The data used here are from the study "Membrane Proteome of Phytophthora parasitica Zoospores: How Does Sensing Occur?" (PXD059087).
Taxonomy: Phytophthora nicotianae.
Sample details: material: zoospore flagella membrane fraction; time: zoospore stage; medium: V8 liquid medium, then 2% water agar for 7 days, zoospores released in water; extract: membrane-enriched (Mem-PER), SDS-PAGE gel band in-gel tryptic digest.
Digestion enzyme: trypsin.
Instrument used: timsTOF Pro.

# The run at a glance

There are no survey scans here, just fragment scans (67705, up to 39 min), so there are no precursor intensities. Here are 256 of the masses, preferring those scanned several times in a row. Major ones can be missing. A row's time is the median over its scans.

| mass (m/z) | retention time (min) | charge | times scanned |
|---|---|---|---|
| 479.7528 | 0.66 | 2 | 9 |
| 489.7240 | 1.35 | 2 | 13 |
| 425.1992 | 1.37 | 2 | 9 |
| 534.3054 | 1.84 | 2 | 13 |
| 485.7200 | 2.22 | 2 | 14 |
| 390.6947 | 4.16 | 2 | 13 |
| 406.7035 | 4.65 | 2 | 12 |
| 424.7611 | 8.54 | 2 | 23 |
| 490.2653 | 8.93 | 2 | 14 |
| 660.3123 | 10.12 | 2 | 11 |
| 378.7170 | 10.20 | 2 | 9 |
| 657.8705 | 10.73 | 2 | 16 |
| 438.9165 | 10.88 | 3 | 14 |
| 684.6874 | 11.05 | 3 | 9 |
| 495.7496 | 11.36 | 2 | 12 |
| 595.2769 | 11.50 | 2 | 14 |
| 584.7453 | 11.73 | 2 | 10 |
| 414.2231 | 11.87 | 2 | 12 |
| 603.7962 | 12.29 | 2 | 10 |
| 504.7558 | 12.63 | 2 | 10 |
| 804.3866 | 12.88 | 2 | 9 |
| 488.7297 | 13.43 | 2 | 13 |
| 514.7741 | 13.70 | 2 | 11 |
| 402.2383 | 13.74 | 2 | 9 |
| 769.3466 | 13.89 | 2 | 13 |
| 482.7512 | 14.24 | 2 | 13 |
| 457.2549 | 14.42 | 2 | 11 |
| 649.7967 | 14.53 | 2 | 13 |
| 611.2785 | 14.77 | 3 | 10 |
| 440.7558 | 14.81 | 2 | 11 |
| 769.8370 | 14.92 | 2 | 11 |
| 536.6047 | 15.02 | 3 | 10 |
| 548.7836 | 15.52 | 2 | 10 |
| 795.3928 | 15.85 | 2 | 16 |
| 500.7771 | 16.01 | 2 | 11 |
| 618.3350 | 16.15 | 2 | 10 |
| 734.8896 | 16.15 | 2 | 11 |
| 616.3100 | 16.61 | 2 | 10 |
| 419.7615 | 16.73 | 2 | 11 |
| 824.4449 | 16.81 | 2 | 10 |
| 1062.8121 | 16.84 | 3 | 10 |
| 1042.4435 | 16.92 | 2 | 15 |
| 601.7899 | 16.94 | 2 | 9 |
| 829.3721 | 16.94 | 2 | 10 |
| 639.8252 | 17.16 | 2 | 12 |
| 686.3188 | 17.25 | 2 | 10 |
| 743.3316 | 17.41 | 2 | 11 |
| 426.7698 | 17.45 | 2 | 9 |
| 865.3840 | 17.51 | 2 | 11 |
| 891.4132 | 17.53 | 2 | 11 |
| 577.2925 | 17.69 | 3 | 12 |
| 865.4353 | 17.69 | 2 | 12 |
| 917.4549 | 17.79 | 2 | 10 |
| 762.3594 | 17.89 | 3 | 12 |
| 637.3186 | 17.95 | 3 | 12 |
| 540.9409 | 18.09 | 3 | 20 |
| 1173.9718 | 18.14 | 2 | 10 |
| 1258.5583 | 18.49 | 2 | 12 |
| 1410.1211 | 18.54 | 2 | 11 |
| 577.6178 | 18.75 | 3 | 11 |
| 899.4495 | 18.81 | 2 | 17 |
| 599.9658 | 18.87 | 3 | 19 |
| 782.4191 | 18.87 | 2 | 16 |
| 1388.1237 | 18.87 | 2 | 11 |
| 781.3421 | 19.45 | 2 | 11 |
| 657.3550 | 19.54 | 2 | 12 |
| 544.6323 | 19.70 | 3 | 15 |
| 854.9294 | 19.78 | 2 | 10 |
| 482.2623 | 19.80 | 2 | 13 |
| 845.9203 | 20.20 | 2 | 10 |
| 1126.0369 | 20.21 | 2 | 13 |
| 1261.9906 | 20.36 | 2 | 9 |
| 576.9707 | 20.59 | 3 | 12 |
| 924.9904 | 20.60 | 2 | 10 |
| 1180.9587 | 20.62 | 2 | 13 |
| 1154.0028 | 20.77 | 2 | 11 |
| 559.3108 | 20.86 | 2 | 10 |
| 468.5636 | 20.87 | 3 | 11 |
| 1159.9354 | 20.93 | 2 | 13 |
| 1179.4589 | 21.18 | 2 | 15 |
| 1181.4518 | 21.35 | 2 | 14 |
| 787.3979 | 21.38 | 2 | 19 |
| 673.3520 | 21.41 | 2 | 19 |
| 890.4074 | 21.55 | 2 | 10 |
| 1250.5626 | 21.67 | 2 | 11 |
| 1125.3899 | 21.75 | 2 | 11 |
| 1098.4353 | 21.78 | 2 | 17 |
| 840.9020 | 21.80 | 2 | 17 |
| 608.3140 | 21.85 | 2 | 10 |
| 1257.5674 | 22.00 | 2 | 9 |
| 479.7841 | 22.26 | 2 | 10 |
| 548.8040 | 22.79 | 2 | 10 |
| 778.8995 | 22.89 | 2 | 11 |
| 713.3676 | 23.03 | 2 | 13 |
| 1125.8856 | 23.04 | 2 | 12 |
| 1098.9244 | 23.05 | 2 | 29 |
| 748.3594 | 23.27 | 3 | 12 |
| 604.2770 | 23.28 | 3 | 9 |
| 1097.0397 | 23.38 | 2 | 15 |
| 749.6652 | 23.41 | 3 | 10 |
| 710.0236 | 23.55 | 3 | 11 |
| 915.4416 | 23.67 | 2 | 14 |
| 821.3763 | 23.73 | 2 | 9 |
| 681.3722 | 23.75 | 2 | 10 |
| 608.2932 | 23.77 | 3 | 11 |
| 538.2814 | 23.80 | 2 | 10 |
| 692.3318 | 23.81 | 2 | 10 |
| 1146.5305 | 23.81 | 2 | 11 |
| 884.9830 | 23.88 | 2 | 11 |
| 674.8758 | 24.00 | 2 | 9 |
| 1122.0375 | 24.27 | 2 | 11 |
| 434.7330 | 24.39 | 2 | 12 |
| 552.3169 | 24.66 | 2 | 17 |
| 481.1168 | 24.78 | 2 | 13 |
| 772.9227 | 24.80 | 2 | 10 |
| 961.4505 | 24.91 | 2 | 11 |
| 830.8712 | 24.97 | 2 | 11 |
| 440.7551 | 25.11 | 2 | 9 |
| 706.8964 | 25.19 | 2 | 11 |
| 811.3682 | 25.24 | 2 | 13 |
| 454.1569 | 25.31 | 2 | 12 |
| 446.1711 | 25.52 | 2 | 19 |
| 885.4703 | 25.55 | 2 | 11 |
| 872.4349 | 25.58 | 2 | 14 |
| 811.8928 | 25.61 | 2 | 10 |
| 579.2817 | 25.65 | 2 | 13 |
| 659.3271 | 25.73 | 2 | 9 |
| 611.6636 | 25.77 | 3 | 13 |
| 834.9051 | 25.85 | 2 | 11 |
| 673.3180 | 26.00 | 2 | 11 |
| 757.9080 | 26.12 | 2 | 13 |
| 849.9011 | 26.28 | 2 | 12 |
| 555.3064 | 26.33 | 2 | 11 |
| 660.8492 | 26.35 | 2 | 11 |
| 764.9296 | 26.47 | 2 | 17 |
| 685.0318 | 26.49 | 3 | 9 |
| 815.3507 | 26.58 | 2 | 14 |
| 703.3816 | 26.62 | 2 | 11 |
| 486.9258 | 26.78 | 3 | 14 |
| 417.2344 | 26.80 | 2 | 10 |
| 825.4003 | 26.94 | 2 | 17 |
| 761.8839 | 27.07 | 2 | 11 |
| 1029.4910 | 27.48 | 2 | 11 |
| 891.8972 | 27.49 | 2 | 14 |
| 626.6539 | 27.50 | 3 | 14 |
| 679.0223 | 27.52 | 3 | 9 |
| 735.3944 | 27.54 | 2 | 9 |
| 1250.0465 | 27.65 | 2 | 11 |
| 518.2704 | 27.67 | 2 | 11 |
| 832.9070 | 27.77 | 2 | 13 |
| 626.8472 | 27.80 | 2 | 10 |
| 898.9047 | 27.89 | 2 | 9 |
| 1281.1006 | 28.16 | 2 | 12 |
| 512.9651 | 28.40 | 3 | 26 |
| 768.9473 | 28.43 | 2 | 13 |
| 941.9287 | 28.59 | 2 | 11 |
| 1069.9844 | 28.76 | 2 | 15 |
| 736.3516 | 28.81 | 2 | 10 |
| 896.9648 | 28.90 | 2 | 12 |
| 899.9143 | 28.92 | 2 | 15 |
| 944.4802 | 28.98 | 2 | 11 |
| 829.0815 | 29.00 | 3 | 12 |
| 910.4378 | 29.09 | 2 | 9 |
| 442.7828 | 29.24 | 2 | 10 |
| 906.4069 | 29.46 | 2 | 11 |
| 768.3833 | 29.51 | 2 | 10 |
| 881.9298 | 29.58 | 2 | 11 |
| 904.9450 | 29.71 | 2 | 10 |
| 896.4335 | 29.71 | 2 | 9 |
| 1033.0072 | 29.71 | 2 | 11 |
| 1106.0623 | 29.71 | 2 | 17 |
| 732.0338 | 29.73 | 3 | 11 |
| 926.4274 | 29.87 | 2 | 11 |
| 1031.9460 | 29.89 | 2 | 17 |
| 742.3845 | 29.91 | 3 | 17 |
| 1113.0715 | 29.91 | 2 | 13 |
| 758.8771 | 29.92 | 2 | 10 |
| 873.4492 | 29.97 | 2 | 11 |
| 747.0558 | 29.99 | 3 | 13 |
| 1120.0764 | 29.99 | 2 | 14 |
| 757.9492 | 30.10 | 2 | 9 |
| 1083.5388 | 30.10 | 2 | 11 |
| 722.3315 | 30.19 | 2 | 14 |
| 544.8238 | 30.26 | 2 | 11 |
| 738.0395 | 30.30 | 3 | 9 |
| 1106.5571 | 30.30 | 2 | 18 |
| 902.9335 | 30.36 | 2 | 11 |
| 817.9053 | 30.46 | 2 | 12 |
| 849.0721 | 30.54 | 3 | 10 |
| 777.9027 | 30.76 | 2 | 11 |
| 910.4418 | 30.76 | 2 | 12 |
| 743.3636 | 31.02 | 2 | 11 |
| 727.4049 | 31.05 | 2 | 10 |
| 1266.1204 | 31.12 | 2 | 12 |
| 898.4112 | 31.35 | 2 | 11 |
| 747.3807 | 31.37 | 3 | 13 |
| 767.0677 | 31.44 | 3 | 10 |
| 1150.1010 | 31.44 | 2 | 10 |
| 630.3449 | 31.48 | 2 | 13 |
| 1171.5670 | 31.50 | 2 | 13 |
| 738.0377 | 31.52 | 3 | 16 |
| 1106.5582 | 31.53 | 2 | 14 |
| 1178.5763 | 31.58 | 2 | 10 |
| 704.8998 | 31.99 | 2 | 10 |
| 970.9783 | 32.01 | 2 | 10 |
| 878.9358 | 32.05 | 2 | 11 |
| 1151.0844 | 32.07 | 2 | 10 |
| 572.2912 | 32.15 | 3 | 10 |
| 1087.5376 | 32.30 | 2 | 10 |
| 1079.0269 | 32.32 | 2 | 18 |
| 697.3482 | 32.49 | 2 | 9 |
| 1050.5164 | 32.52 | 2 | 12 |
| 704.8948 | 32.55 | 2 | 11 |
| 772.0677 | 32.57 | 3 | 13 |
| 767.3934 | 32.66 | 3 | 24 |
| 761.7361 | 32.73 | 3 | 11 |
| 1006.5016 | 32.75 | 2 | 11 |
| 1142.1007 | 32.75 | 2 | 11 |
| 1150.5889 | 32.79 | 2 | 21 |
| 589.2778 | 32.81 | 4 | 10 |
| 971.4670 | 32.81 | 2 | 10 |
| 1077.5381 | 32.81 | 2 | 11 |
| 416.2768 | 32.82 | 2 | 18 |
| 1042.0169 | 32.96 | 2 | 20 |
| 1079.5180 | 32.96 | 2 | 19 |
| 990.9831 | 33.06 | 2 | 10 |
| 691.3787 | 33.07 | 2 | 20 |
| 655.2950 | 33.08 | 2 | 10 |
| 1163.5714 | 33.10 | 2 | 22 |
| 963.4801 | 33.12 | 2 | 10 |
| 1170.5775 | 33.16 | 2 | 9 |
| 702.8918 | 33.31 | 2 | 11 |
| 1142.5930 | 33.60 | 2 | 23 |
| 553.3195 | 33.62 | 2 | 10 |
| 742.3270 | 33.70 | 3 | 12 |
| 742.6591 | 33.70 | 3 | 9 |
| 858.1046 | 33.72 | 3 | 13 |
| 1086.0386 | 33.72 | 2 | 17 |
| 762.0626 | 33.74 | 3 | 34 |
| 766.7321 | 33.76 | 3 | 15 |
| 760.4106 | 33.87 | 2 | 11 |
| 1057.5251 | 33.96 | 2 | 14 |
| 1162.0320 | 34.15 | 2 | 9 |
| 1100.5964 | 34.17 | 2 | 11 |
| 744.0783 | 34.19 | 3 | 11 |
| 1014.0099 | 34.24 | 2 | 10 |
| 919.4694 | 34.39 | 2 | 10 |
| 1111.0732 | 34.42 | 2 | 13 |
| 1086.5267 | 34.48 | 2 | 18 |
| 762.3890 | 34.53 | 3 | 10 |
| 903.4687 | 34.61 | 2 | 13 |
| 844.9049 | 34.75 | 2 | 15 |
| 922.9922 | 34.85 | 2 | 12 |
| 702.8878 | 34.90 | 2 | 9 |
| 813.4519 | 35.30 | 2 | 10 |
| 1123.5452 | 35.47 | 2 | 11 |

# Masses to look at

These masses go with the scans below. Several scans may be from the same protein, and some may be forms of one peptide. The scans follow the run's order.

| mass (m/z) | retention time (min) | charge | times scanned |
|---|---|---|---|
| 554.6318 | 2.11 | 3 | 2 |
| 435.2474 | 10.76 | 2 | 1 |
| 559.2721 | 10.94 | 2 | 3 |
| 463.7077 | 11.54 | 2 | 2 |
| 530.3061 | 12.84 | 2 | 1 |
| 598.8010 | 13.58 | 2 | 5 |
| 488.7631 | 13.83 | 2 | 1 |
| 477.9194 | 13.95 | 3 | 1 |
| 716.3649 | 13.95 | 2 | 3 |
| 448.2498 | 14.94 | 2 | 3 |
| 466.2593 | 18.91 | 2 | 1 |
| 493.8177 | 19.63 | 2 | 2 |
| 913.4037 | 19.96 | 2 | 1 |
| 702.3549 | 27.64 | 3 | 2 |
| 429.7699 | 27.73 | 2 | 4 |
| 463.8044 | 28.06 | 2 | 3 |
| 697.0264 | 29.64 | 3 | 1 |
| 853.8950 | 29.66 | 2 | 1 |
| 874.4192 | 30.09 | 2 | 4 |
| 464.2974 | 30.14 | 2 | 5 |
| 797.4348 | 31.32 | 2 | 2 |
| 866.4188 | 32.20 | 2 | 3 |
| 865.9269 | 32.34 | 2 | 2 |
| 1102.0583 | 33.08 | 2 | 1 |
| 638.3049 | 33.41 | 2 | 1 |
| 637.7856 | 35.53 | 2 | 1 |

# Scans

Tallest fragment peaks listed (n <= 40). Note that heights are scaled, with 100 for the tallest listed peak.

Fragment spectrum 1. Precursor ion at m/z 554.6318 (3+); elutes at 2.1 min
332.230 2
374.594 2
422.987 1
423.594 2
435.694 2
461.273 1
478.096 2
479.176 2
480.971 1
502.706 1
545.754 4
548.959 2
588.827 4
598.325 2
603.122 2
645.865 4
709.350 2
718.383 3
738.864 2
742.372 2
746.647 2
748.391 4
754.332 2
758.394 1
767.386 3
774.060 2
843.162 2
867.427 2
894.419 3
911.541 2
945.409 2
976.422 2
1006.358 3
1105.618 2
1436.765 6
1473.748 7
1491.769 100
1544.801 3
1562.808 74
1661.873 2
Peaks accounted for: 332.230: y3, 461.273: y4, 598.325: y5, 911.541: y8, 1105.618: y10, 588.827: y11^2, 1491.769: y15, 1562.808: y16, 758.394: b16^2, 709.350: y14-NH3^2, 1473.748: y15-H2O, 1544.801: y16-H2O, 548.959: precursor-NH3^3, 1661.873: precursor
Peptide candidates:
1. VAGGSNAGHTIVHEGKK (confidence 0.99)
Protein: Adenylosuccinate synthetase (L915_01390, W2HMI9)

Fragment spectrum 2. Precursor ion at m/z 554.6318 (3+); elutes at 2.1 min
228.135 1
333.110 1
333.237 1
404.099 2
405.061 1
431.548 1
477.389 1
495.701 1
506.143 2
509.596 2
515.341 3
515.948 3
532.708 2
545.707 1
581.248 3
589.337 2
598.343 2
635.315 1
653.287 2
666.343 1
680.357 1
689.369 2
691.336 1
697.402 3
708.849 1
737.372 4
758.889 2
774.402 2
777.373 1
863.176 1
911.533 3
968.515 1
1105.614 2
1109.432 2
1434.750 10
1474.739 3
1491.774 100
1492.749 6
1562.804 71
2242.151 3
Same precursor as scan 1 and at about the same time. Recurring here: that scan's y8, y10, y15 and y16.
Peaks accounted for: 697.402: y6, 911.533: y8, 1105.614: y10, 689.369: y13^2, 1434.750: y14, 1491.774: y15, 1562.804: y16, 228.135: b3, 680.357: y13-H2O^2, 1474.739: y15-NH3
Peptide candidates:
1. VAGGSNAGHTIVHEGKK (confidence 0.90)
Protein: Adenylosuccinate synthetase (L915_01390, W2HMI9)

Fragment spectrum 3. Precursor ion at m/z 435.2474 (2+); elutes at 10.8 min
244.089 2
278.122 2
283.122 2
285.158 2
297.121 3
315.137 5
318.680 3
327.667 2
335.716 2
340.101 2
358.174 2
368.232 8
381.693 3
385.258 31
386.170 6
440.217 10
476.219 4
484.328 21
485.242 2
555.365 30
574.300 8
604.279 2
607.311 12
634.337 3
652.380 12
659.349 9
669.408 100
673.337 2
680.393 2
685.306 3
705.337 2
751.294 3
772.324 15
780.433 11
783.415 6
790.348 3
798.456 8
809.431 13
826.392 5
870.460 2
Peaks accounted for: 385.258: y3, 484.328: y4, 555.365: y5, 669.408: y6, 798.456: y7, 315.137: b3, 386.170: b4, 485.242: b5, 368.232: y3-NH3, 652.380: y6-NH3, 780.433: y7-H2O, 297.121: b3-H2O, 358.174: a4, 285.158: internal NAV
Peptide candidates:
1. AENAVPLR (confidence 0.99)
Protein: 60S ribosomal protein L28 (AM587_10017076, W2ICR5)

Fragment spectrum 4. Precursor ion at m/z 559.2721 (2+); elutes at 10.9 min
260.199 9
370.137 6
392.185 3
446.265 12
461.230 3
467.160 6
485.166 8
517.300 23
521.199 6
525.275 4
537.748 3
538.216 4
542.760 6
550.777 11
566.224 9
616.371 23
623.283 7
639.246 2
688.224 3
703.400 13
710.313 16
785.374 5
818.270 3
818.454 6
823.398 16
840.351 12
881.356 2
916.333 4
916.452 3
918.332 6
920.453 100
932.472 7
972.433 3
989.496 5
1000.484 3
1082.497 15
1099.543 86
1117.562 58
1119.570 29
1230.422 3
Peaks accounted for: 260.199: y2, 446.265: y4, 517.300: y5, 616.371: y6, 703.400: y7, 932.472: y9, 989.496: y10, 485.166: b5-NH3, 840.351: b9-H2O, 550.777: precursor-NH3^2, 1117.562: precursor
Peptide candidates:
1. QGDNSVAGELK (confidence 0.90)
Protein: Non-canonical poly(A) RNA polymerase (AM588_10007319, W2JQ72)

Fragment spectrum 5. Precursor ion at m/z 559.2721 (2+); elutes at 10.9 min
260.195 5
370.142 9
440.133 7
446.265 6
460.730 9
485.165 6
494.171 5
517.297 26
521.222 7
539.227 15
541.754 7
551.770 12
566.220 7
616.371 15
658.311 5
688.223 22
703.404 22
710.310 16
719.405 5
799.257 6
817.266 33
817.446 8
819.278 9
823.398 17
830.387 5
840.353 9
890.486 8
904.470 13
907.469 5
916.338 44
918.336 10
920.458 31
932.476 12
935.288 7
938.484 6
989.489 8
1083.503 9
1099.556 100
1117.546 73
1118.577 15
The same precursor as scan 4 and at about the same time. Shared peaks include that scan's y2, y4, y5, y6, y7, y9 and y10.
Peaks accounted for: 260.195: y2, 446.265: y4, 517.297: y5, 616.371: y6, 703.404: y7, 817.446: y8, 932.476: y9, 989.489: y10, 485.165: b5-NH3, 840.353: b9-H2O
Peptide candidates:
1. QGDNSVAGELK (confidence 0.90)
Protein: Non-canonical poly(A) RNA polymerase (AM588_10007319, W2JQ72)

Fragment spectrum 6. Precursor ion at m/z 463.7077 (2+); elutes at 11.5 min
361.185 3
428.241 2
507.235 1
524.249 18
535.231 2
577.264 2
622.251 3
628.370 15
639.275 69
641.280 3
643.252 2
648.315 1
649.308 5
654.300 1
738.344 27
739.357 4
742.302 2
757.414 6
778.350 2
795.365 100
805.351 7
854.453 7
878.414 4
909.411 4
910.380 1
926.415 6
Peaks accounted for: 361.185: y3, 524.249: y4, 639.275: y5, 738.344: y6, 795.365: y7, 622.251: y5-NH3
Peptide candidates:
1. MGVDYEGR (confidence 0.99)
Protein: Adenylosuccinate synthetase (L915_01390, W2HMI9)

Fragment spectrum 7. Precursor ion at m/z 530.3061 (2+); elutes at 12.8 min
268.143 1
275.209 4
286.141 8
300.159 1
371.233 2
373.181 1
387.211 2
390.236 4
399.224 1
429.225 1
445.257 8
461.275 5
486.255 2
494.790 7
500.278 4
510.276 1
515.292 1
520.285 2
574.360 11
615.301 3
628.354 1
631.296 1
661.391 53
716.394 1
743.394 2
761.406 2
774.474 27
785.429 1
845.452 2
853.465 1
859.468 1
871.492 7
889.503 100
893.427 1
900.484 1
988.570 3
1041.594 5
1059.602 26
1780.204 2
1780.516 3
Peaks accounted for: 275.209: y2, 390.236: y3, 461.275: y4, 574.360: y5, 661.391: y6, 774.474: y7, 889.503: y8, 445.257: y8^2, 988.570: y9, 494.790: y9^2, 286.141: b3, 399.224: b4, 486.255: b5, 871.492: y8-H2O, 371.233: a4, 1059.602: precursor, 300.159: internal LAD
Peptide candidates:
1. AVDISLADKK (confidence 0.99)
Protein: 60S ribosomal protein L28 (AM587_10017076, W2ICR5)

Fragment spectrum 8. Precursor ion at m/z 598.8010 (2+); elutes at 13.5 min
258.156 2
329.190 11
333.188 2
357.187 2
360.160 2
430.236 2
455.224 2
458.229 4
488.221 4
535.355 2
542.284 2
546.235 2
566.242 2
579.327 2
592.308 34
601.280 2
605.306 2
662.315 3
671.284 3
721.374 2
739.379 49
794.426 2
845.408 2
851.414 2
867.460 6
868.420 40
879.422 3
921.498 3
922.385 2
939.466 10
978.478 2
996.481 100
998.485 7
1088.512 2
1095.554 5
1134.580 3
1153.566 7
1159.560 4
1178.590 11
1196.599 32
Peaks accounted for: 333.188: y3, 592.308: y6, 739.379: y7, 868.420: y8, 939.466: y9, 996.481: y10, 1095.554: y11, 329.190: b4, 458.229: b5, 605.306: b6, 662.315: b7, 721.374: y7-H2O, 978.478: y10-H2O, 430.236: a5, 1196.599: precursor
Peptide candidates:
1. TVGAEFGTTTGR (confidence 0.99)
Protein: Adenylosuccinate synthetase (L915_01390, W2HMI9)

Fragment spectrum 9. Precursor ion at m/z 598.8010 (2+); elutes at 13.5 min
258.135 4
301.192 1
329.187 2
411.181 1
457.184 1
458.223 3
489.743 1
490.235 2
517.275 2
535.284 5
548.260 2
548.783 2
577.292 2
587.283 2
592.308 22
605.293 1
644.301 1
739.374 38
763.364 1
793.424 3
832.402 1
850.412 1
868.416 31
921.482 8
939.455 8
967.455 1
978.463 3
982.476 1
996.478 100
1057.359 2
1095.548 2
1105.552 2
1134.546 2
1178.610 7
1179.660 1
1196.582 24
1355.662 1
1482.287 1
Same precursor as scan 8 and at about the same time. Recurring here: that scan's b5, b6, y6, y7, y8, y9, y10 and y11.
Peaks accounted for: 535.284: y5, 592.308: y6, 739.374: y7, 868.416: y8, 939.455: y9, 996.478: y10, 1095.548: y11, 329.187: b4, 458.223: b5, 605.293: b6, 763.364: b8, 517.275: y5-H2O, 850.412: y8-H2O, 978.463: y10-H2O, 489.743: y10-H2O^2, 490.235: y10-NH3^2, 587.283: b6-H2O, 644.301: b7-H2O
Peptide candidates:
1. TVGAEFGTTTGR (confidence 0.99)
Protein: Adenylosuccinate synthetase (L915_01390, W2HMI9)

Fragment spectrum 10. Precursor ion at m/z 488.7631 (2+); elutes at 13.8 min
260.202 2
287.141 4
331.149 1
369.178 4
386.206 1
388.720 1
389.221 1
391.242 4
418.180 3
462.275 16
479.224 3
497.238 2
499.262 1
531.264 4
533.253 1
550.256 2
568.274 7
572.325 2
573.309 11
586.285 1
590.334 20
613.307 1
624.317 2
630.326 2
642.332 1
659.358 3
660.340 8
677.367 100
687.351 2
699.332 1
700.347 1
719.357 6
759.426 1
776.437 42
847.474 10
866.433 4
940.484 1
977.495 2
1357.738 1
Peaks accounted for: 391.242: y3, 462.275: y4, 590.334: y5, 677.367: y6, 776.437: y7, 388.720: y7^2, 847.474: y8, 586.285: b6, 573.309: y5-NH3, 659.358: y6-H2O, 660.340: y6-NH3, 369.178: b4-H2O, 497.238: b5-H2O, 568.274: b6-H2O, 386.206: internal AVSQ, 418.180: internal SQAM
Peptide candidates:
1. EAVSQAMLK (confidence 0.99)
Protein: Adenylosuccinate synthetase (L915_01390, W2HMI9)

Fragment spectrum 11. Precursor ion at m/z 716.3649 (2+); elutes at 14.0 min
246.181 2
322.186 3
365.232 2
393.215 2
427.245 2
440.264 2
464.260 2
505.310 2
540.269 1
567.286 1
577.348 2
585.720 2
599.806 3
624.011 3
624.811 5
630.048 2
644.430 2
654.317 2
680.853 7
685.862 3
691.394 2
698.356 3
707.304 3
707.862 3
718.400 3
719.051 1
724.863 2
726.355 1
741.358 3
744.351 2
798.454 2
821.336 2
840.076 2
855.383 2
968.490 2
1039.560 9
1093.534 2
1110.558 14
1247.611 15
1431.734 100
Peaks accounted for: 567.286: y5, 654.317: y6, 741.358: y7, 855.383: y8, 968.490: y9, 1247.611: y12, 680.853: y13^2, 322.186: b3, 464.260: b5, 577.348: b6, 691.394: b7, 1110.558: b12, 1093.534: b12-NH3, 707.862: precursor-NH3^2, 1431.734: precursor
Peptide candidates:
1. ALHAALNSSSSAFR (confidence 0.90)
Protein: Non-canonical poly(A) RNA polymerase (AM588_10007319, W2JQ72)

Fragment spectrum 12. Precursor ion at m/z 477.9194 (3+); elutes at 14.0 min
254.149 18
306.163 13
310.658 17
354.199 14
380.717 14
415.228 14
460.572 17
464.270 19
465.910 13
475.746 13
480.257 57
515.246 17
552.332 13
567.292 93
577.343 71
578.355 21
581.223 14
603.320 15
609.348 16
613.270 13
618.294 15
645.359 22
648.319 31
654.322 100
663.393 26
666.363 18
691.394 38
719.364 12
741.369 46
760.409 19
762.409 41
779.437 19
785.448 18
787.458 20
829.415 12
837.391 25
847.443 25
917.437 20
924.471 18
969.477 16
Same neutral mass as scan 11, in a different charge state and at about the same time. Shared peaks include scan 11's b5, b6, b7, y5 and y6.
Peaks accounted for: 480.257: y4, 567.292: y5, 654.322: y6, 464.270: b5, 577.343: b6, 691.394: b7, 837.391: y8-H2O, 475.746: y9-H2O^2, 760.409: b8-H2O, 847.443: b9-H2O, 663.393: a7
Peptide candidates:
1. ALHAALNSSSSAFR (confidence 0.90)
Protein: Non-canonical poly(A) RNA polymerase (AM588_10007319, W2JQ72)

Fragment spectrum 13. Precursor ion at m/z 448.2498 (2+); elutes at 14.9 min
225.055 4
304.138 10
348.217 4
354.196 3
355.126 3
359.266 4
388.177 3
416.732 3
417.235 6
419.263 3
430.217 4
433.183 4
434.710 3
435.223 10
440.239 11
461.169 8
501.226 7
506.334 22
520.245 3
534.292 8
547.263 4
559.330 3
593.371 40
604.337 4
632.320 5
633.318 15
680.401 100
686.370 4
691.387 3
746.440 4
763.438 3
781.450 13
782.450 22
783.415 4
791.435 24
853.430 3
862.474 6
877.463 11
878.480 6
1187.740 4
Peaks accounted for: 359.266: y3, 506.334: y4, 593.371: y5, 680.401: y6, 781.450: y7, 763.438: y7-H2O, 435.223: internal SSFL
Peptide candidates:
1. NTSSFLVK (confidence 0.99)
Protein: 60S ribosomal protein L28 (AM587_10017076, W2ICR5)

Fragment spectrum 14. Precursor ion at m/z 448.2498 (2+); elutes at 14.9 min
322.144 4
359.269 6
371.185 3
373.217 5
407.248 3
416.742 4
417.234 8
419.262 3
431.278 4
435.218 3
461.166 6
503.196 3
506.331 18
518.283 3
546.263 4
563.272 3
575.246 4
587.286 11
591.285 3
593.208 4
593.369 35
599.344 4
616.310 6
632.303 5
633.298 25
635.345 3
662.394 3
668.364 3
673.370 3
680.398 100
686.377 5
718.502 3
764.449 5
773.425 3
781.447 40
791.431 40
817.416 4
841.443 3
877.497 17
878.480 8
The same precursor as scan 13 and at about the same time. The peaks in common include scan 13's y3, y4, y5, y6 and y7.
Peaks accounted for: 359.269: y3, 506.331: y4, 593.369: y5, 680.398: y6, 781.447: y7, 662.394: y6-H2O, 632.303: b6-H2O, 633.298: b6-NH3
Peptide candidates:
1. NTSSFLVK (confidence 0.99)
Protein: 60S ribosomal protein L28 (AM587_10017076, W2ICR5)

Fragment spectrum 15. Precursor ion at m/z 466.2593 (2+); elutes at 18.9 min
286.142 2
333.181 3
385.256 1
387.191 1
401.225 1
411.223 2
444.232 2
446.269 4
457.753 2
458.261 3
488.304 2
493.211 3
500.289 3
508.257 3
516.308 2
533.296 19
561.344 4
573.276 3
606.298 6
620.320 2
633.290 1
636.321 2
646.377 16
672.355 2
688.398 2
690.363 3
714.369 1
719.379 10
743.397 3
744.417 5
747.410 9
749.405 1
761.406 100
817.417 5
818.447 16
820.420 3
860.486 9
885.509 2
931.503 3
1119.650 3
Compared with scan 7, the neutral mass is about 128.09 Da lighter. Recurring here: scan 7's b3. Moved by the same mass: that scan's y4 to 333.181 (y3 here), y5 to 446.269 (y4 here), y6 to 533.296 (y5 here), y7 to 646.377 (y6 here), y8 to 761.406 (y7 here).
Peaks accounted for: 333.181: y3, 446.269: y4, 533.296: y5, 646.377: y6, 761.406: y7, 860.486: y8, 286.142: b3, 743.397: y7-H2O, 457.753: precursor-NH3^2, 387.191: internal SLAD
Peptide candidates:
1. AVDISLADK (confidence 0.99)
Protein: 60S ribosomal protein L28 (AM587_10017076, W2ICR5)

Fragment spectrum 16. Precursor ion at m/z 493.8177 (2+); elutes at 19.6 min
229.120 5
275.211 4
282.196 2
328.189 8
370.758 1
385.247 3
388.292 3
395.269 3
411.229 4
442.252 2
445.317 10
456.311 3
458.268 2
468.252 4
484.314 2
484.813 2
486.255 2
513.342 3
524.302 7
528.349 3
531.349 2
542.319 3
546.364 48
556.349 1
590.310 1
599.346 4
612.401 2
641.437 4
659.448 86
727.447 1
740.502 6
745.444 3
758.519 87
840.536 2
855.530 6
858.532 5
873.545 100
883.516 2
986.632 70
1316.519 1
Peaks accounted for: 275.211: y2, 388.292: y3, 445.317: y4, 546.364: y5, 659.448: y6, 758.519: y7, 873.545: y8, 229.120: b2, 328.189: b3, 542.319: b5, 599.346: b6, 528.349: y5-H2O, 641.437: y6-H2O, 740.502: y7-H2O, 370.758: y7-H2O^2, 855.530: y8-H2O, 484.813: precursor-H2O^2, 986.632: precursor, 385.247: internal LTGL
Peptide candidates:
1. LDVLTGLKK (confidence 0.99)
Protein: Adenylosuccinate synthetase (L915_01390, W2HMI9)

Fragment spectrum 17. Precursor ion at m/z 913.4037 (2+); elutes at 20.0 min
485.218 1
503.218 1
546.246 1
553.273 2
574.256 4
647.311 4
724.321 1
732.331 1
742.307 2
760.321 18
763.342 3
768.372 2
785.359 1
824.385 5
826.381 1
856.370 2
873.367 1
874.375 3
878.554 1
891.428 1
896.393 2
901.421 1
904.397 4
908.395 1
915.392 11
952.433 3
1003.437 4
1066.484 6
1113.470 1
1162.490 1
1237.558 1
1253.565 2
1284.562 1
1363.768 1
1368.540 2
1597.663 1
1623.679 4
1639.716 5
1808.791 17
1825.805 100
Peaks accounted for: 824.385: y7, 952.433: y8, 1066.484: y9, 1639.716: y15, 503.218: b6, 574.256: b7, 760.321: b8, 874.375: b9, 742.307: b8-H2O, 856.370: b9-H2O, 904.397: precursor-H2O^2, 1825.805: precursor
Peptide candidates:
1. SVDGGSAWNQGNTFEEK (confidence 0.90)
Protein: Non-canonical poly(A) RNA polymerase (AM588_10007319, W2JQ72)

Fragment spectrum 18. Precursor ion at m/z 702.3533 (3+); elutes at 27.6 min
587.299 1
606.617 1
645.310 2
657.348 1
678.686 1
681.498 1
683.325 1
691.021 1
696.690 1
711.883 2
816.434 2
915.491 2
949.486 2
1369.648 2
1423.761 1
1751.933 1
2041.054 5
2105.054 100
Peaks accounted for: 816.434: y7, 915.491: y8, 711.883: y12^2, 683.325: b6, 645.310: b11^2, 696.690: precursor-NH3^3, 2105.054: precursor
Peptide candidates:
1. AHM(ox)VLDLHQEVDGINELR (confidence 0.60)
Protein: Adenylosuccinate synthetase (L915_01390, W2HMI9), if the peptide is right

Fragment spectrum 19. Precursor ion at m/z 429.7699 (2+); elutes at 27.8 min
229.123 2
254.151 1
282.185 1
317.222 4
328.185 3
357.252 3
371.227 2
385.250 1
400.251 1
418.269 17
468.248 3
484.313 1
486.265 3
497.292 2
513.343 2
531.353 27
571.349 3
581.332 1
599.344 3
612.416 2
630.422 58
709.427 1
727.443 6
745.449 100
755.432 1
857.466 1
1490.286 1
Compared with scan 16, this peptide measures about 128.10 Da lighter. Recurring here: scan 16's b3 and b6. Moved by the same mass: that scan's y4 to 317.222 (y3 here), y5 to 418.269 (y4 here), y6 to 531.353 (y5 here), y7 to 630.422 (y6 here), y8 to 745.449 (y7 here).
Peaks accounted for: 317.222: y3, 418.269: y4, 531.353: y5, 630.422: y6, 745.449: y7, 328.185: b3, 599.344: b6, 513.343: y5-H2O, 612.416: y6-H2O, 727.443: y7-H2O, 581.332: b6-H2O, 571.349: a6, 385.250: internal LTGL
Peptide candidates:
1. LDVLTGLK (confidence 0.99)
Protein: Adenylosuccinate synthetase (L915_01390, W2HMI9)

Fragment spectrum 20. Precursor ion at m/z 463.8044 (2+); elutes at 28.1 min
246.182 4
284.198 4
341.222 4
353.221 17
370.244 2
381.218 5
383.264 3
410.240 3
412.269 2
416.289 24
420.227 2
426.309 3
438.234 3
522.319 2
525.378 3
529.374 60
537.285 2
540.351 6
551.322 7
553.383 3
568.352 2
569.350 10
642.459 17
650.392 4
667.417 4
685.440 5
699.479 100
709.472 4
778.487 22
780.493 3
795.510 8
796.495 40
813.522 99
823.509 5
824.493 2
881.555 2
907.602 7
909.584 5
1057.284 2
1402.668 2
Peaks accounted for: 246.182: y2, 416.289: y4, 529.374: y5, 642.459: y6, 699.479: y7, 813.522: y8, 568.352: b6, 796.495: y8-NH3, 381.218: b4-NH3, 551.322: b6-NH3, 540.351: a6, 284.198: internal GII, 341.222: internal GIIG, 383.264: internal IGIV
Peptide candidates:
1. LNGIIGIVK (confidence 0.99)
Protein: Adenylosuccinate synthetase (L915_01390, W2HMI9)

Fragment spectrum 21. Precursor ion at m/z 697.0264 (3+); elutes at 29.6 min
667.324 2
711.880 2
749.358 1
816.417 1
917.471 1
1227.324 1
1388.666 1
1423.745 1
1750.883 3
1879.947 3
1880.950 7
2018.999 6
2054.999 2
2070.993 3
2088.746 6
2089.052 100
Peaks accounted for: 816.417: y7, 711.880: y12^2, 1880.950: y16, 667.324: b6, 917.471: b8, 1388.666: b12, 2089.052: precursor
Peptide candidates:
1. AHMVLDLHQEVDGINELR (confidence 0.90)
Protein: Adenylosuccinate synthetase (L915_01390, W2HMI9)

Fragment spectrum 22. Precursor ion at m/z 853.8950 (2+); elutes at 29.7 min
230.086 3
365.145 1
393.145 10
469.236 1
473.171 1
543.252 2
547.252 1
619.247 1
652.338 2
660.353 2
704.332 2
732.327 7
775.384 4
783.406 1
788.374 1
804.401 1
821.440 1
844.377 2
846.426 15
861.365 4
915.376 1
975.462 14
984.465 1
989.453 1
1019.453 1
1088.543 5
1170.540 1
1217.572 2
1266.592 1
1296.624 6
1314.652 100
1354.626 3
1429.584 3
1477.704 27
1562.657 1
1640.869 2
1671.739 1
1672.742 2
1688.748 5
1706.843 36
Peaks accounted for: 660.353: y6, 775.384: y7, 846.426: y8, 975.462: y9, 1088.543: y10, 1217.572: y11, 1314.652: y12, 1477.704: y13, 393.145: b3, 619.247: b5, 732.327: b6, 861.365: b7, 1296.624: y12-H2O, 473.171: b4-NH3, 915.376: b8-NH3, 1429.584: b13-H2O, 365.145: a3
Peptide candidates:
1. DNYPELEADAEAEIK (confidence 0.99)
Protein: Adenylosuccinate synthetase (L915_01390, W2HMI9)

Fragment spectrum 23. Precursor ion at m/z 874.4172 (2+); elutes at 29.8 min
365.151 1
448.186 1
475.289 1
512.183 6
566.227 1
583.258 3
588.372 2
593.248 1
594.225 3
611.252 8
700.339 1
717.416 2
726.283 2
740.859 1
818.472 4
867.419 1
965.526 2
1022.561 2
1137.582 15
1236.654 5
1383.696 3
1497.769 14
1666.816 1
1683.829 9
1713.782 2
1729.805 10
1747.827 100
Peaks accounted for: 475.289: y4, 588.372: y5, 717.416: y6, 818.472: y7, 965.526: y8, 1022.561: y9, 1137.582: y10, 1236.654: y11, 1383.696: y12, 365.151: b3, 512.183: b4, 611.252: b5, 726.283: b6, 740.859: y13-NH3^2, 448.186: b4-CH4SO, 593.248: b5-H2O, 594.225: b5-NH3, 583.258: a5, 1747.827: precursor
Peptide candidates:
1. YSNM(ox)VN(deam)GFTELNLTK (confidence 0.99)
Protein: Adenylosuccinate synthetase (L915_01390, W2HMI9)

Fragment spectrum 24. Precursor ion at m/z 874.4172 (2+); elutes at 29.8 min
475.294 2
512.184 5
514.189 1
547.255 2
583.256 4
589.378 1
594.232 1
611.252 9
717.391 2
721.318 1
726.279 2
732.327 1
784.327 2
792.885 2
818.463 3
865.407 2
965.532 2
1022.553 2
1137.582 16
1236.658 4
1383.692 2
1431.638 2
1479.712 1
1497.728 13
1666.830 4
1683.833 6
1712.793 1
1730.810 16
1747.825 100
The same precursor as scan 23 and at about the same time. Shared peaks include that scan's b6, y4, y7, y8, y9, y10, y11 and y12.
Peaks accounted for: 475.294: y4, 818.463: y7, 965.532: y8, 1022.553: y9, 1137.582: y10, 1236.658: y11, 1383.692: y12, 1497.728: y13, 792.885: y14^2, 512.184: b4, 611.252: b5, 726.279: b6, 1479.712: y13-H2O, 547.255: b5-CH4SO, 594.232: b5-NH3, 583.256: a5, 865.407: precursor-H2O^2, 1747.825: precursor
Peptide candidates:
1. YSNM(ox)VN(deam)GFTELNLTK (confidence 0.99)
Protein: Adenylosuccinate synthetase (L915_01390, W2HMI9)

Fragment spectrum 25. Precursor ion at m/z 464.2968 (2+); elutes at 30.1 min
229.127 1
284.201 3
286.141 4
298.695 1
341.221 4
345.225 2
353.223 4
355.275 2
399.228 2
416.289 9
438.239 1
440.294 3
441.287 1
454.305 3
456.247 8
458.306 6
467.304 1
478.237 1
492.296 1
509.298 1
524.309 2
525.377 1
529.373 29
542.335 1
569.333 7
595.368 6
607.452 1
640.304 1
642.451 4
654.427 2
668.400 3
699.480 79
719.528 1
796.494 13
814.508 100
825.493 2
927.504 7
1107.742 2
Against scan 20, the neutral mass is about 0.98 Da heavier. Recurring here: that scan's y4, y5 and y7. Moved by the same mass: scan 20's b6 to 569.333, y8 to 814.508.
Peaks accounted for: 416.289: y4, 529.373: y5, 699.480: y7, 814.508: y8, 286.141: b3, 399.228: b4, 569.333: b6, 284.201: internal GII, 341.221: internal GIIG
Peptide candidates:
1. LN(deam)GIIGIVK (confidence 0.99)
Protein: Adenylosuccinate synthetase (L915_01390, W2HMI9)

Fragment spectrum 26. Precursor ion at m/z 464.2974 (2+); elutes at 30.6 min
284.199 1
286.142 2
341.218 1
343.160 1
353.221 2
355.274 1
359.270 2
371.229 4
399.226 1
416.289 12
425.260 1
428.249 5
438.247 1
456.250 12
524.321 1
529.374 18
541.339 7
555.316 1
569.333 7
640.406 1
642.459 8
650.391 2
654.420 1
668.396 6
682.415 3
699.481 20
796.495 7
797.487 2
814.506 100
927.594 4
The same precursor as scan 25 and at about the same time. Shared peaks include that scan's b3, b4, b6, y4, y5, y7 and y8.
Peaks accounted for: 359.270: y3, 416.289: y4, 529.374: y5, 642.459: y6, 699.481: y7, 814.506: y8, 286.142: b3, 399.226: b4, 569.333: b6, 682.415: b7, 797.487: y8-NH3, 371.229: a4, 541.339: a6, 654.420: a7, 927.594: precursor, 284.199: internal GII, 341.218: internal GIIG
Peptide candidates:
1. LN(deam)GIIGIVK (confidence 0.99)
Protein: Adenylosuccinate synthetase (L915_01390, W2HMI9)

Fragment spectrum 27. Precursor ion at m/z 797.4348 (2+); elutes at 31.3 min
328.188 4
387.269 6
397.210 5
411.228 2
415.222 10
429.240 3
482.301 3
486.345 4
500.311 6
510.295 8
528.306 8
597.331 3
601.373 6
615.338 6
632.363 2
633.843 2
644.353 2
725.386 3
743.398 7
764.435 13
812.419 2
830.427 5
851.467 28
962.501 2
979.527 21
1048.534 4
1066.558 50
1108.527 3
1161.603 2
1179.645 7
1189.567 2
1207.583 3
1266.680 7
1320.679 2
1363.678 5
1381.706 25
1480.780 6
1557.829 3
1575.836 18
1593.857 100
Peaks accounted for: 387.269: y3, 486.345: y4, 601.373: y5, 764.435: y6, 851.467: y7, 979.527: y8, 1066.558: y9, 1179.645: y10, 1266.680: y11, 633.843: y11^2, 1381.706: y12, 1480.780: y13, 328.188: b3, 415.222: b4, 528.306: b5, 615.338: b6, 743.398: b7, 830.427: b8, 1108.527: b10, 1207.583: b11, 1320.679: b12, 962.501: y8-NH3, 397.210: b4-H2O, 510.295: b5-H2O, 597.331: b6-H2O, 725.386: b7-H2O, 812.419: b8-H2O, 500.311: a5, 1593.857: precursor
Peptide candidates:
1. LVDSLSQSYDVIVR (confidence 0.99)
Protein: Adenylosuccinate synthetase (L915_01390, W2HMI9)

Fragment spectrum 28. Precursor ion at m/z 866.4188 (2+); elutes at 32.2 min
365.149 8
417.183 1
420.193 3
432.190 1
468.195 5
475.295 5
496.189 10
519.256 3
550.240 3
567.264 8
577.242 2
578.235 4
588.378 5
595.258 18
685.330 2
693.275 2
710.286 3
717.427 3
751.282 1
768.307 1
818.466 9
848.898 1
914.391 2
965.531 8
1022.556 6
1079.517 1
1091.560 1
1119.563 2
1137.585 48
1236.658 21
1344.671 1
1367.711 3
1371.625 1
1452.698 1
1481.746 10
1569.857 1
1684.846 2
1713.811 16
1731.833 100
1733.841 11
Compared with scan 23, this peptide measures about 16.00 Da lighter. The peaks in common include scan 23's y4, y5, y6, y7, y8, y9, y10 and y11. Shifted by that mass: scan 23's b4 to 496.189, b5 to 595.258, b6 to 710.286, y12 to 1367.711.
Peaks accounted for: 475.295: y4, 588.378: y5, 717.427: y6, 818.466: y7, 965.531: y8, 1022.556: y9, 1137.585: y10, 1236.658: y11, 1367.711: y12, 1481.746: y13, 365.149: b3, 496.189: b4, 595.258: b5, 710.286: b6, 914.391: b8, 1119.563: y10-H2O, 577.242: b5-H2O, 578.235: b5-NH3, 468.195: a4, 567.264: a5, 1731.833: precursor
Peptide candidates:
1. YSNMVN(deam)GFTELNLTK (confidence 0.99)
Protein: Adenylosuccinate synthetase (L915_01390, W2HMI9)

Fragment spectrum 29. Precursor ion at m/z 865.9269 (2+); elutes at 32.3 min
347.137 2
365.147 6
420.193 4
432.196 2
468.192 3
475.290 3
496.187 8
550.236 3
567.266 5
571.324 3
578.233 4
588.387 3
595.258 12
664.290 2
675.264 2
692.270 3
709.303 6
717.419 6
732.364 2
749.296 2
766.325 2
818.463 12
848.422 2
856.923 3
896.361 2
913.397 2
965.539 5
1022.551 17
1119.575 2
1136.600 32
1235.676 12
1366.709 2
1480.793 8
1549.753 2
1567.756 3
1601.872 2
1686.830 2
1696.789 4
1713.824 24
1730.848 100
Against scan 28, this peptide measures about 0.98 Da lighter. Shared peaks include that scan's b3, b4, b5, y4, y6, y7, y8 and y9. Shifted by that mass: that scan's b6 to 709.303, b8 to 913.397, y10 to 1136.600, y11 to 1235.676, y12 to 1366.709.
Peaks accounted for: 475.290: y4, 717.419: y6, 818.463: y7, 965.539: y8, 1022.551: y9, 1136.600: y10, 1235.676: y11, 1366.709: y12, 365.147: b3, 496.187: b4, 595.258: b5, 709.303: b6, 766.325: b7, 913.397: b8, 1119.575: y10-NH3, 732.364: y13-NH3^2, 1549.753: y14-H2O, 347.137: b3-H2O, 578.233: b5-NH3, 692.270: b6-NH3, 749.296: b7-NH3, 896.361: b8-NH3, 468.192: a4, 567.266: a5, 856.923: precursor-H2O^2, 1730.848: precursor, 420.193: internal NGFT, 432.196: internal SNMV
Peptide candidates:
1. YSNMVNGFTELNLTK (confidence 0.99)
Protein: Adenylosuccinate synthetase (L915_01390, W2HMI9)

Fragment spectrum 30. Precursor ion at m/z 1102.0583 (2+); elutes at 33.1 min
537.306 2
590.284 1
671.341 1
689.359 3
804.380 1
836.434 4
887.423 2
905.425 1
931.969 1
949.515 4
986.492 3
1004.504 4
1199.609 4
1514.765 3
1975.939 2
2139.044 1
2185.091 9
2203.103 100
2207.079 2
Peaks accounted for: 537.306: y5, 836.434: y8, 949.515: y9, 1199.609: y11, 1514.765: y14, 590.284: b5, 689.359: b6, 804.380: b7, 905.425: b8, 1004.504: b9, 671.341: b6-H2O, 887.423: b8-H2O, 986.492: b9-H2O, 2203.103: precursor
Peptide candidates:
1. ILDM(ox)TVDTVSYLNNAYVAGK (confidence 0.90)
Protein: Adenylosuccinate synthetase (L915_01390, W2HMI9)

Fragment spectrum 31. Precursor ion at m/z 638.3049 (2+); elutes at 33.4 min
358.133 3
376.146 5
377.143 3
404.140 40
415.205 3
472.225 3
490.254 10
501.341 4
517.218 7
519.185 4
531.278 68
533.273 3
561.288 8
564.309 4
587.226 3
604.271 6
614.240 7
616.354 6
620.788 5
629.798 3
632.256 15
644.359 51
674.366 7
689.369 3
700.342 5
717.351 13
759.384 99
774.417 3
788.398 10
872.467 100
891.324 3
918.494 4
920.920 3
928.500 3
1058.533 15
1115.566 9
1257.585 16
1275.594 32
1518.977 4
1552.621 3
Peaks accounted for: 531.278: y4, 644.359: y5, 759.384: y6, 872.467: y7, 1058.533: y8, 1115.566: y9, 404.140: b3, 517.218: b4, 632.256: b5, 614.240: b5-H2O, 376.146: a3, 629.798: precursor-NH3^2, 1275.594: precursor
Peptide candidates:
1. C(cam)GWLDIPQMR (confidence 0.99)
Protein: Adenylosuccinate synthetase (L915_01390, W2HMI9)

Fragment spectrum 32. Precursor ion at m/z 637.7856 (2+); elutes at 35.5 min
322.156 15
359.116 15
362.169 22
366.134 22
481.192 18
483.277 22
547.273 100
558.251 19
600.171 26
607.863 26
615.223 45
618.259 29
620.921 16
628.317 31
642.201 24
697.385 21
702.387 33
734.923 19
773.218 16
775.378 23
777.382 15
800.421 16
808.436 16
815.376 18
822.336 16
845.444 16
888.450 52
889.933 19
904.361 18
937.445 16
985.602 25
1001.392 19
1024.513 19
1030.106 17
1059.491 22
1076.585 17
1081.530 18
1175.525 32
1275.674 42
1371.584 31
Peaks accounted for: 322.156: y2, 547.273: y4, 775.378: y6, 888.450: y7, 615.223: b5, 359.116: a3
Peptide candidates:
1. C(pyrocam)GWLDIPQM(ox)R (confidence 0.60)
Protein: Adenylosuccinate synthetase (L915_01390, W2HMI9), if the peptide is right

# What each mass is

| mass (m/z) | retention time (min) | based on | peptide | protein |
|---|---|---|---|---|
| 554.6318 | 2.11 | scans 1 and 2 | VAGGSNAGHTIVHEGKK | Adenylosuccinate synthetase (W2HMI9) |
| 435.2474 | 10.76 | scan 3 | AENAVPLR | 60S ribosomal protein L28 (W2ICR5) |
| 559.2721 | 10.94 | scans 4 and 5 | QGDNSVAGELK | Non-canonical poly(A) RNA polymerase (W2JQ72) |
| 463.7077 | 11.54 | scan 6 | MGVDYEGR | Adenylosuccinate synthetase (W2HMI9) |
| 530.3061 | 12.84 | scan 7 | AVDISLADKK | 60S ribosomal protein L28 (W2ICR5) |
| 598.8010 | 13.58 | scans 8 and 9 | TVGAEFGTTTGR | Adenylosuccinate synthetase (W2HMI9) |
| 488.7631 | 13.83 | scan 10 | EAVSQAMLK | Adenylosuccinate synthetase (W2HMI9) |
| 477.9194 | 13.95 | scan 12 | ALHAALNSSSSAFR | Non-canonical poly(A) RNA polymerase (W2JQ72) |
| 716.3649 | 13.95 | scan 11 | ALHAALNSSSSAFR | Non-canonical poly(A) RNA polymerase (W2JQ72) |
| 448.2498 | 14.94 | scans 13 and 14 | NTSSFLVK | 60S ribosomal protein L28 (W2ICR5) |
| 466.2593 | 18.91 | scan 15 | AVDISLADK | 60S ribosomal protein L28 (W2ICR5) |
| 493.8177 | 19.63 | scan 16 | LDVLTGLKK | Adenylosuccinate synthetase (W2HMI9) |
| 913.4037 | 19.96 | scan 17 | SVDGGSAWNQGNTFEEK | Non-canonical poly(A) RNA polymerase (W2JQ72) |
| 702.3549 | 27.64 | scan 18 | AHM(ox)VLDLHQEVDGINELR (uncertain) | Adenylosuccinate synthetase (W2HMI9), if the peptide is right |
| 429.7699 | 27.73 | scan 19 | LDVLTGLK | Adenylosuccinate synthetase (W2HMI9) |
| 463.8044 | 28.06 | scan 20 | LNGIIGIVK | Adenylosuccinate synthetase (W2HMI9) |
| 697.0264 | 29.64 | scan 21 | AHMVLDLHQEVDGINELR | Adenylosuccinate synthetase (W2HMI9) |
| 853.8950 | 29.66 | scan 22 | DNYPELEADAEAEIK | Adenylosuccinate synthetase (W2HMI9) |
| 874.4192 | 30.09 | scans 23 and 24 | YSNM(ox)VN(deam)GFTELNLTK | Adenylosuccinate synthetase (W2HMI9) |
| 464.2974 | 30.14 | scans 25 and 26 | LN(deam)GIIGIVK | Adenylosuccinate synthetase (W2HMI9) |
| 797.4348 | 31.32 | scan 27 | LVDSLSQSYDVIVR | Adenylosuccinate synthetase (W2HMI9) |
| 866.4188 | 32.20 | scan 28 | YSNMVN(deam)GFTELNLTK | Adenylosuccinate synthetase (W2HMI9) |
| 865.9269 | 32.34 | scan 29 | YSNMVNGFTELNLTK | Adenylosuccinate synthetase (W2HMI9) |
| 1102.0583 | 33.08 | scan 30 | ILDM(ox)TVDTVSYLNNAYVAGK | Adenylosuccinate synthetase (W2HMI9) |
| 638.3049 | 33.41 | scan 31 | C(cam)GWLDIPQMR | Adenylosuccinate synthetase (W2HMI9) |
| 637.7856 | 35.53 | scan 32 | C(pyrocam)GWLDIPQM(ox)R (uncertain) | Adenylosuccinate synthetase (W2HMI9), if the peptide is right |

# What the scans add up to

- Scans 1, 2, 6, 8, 9, 10, 16, 19, 20, 21, 22, 23, 24, 25, 26, 27, 28, 29, 30 and 31: 13 peptides of Adenylosuccinate synthetase (L915_01390, W2HMI9). These scans cover residues 90-98, 141-171, 211-218, 225-242, 292-306, 315-334, 377-385, 410-421 and 425-458 of its 554 residues. Scans 18 and 32 may belong here too.
- Scans 3, 7, 13, 14 and 15: 4 peptides of 60S ribosomal protein L28 (AM587_10017076, W2ICR5). These scans cover residues 13-20, 49-58 and 75-82 of its 139 residues.
- Scans 4, 5, 11, 12 and 17: 3 peptides of Non-canonical poly(A) RNA polymerase (AM588_10007319, W2JQ72). These scans cover residues 248-264, 329-339 and 368-381 of its 398 residues.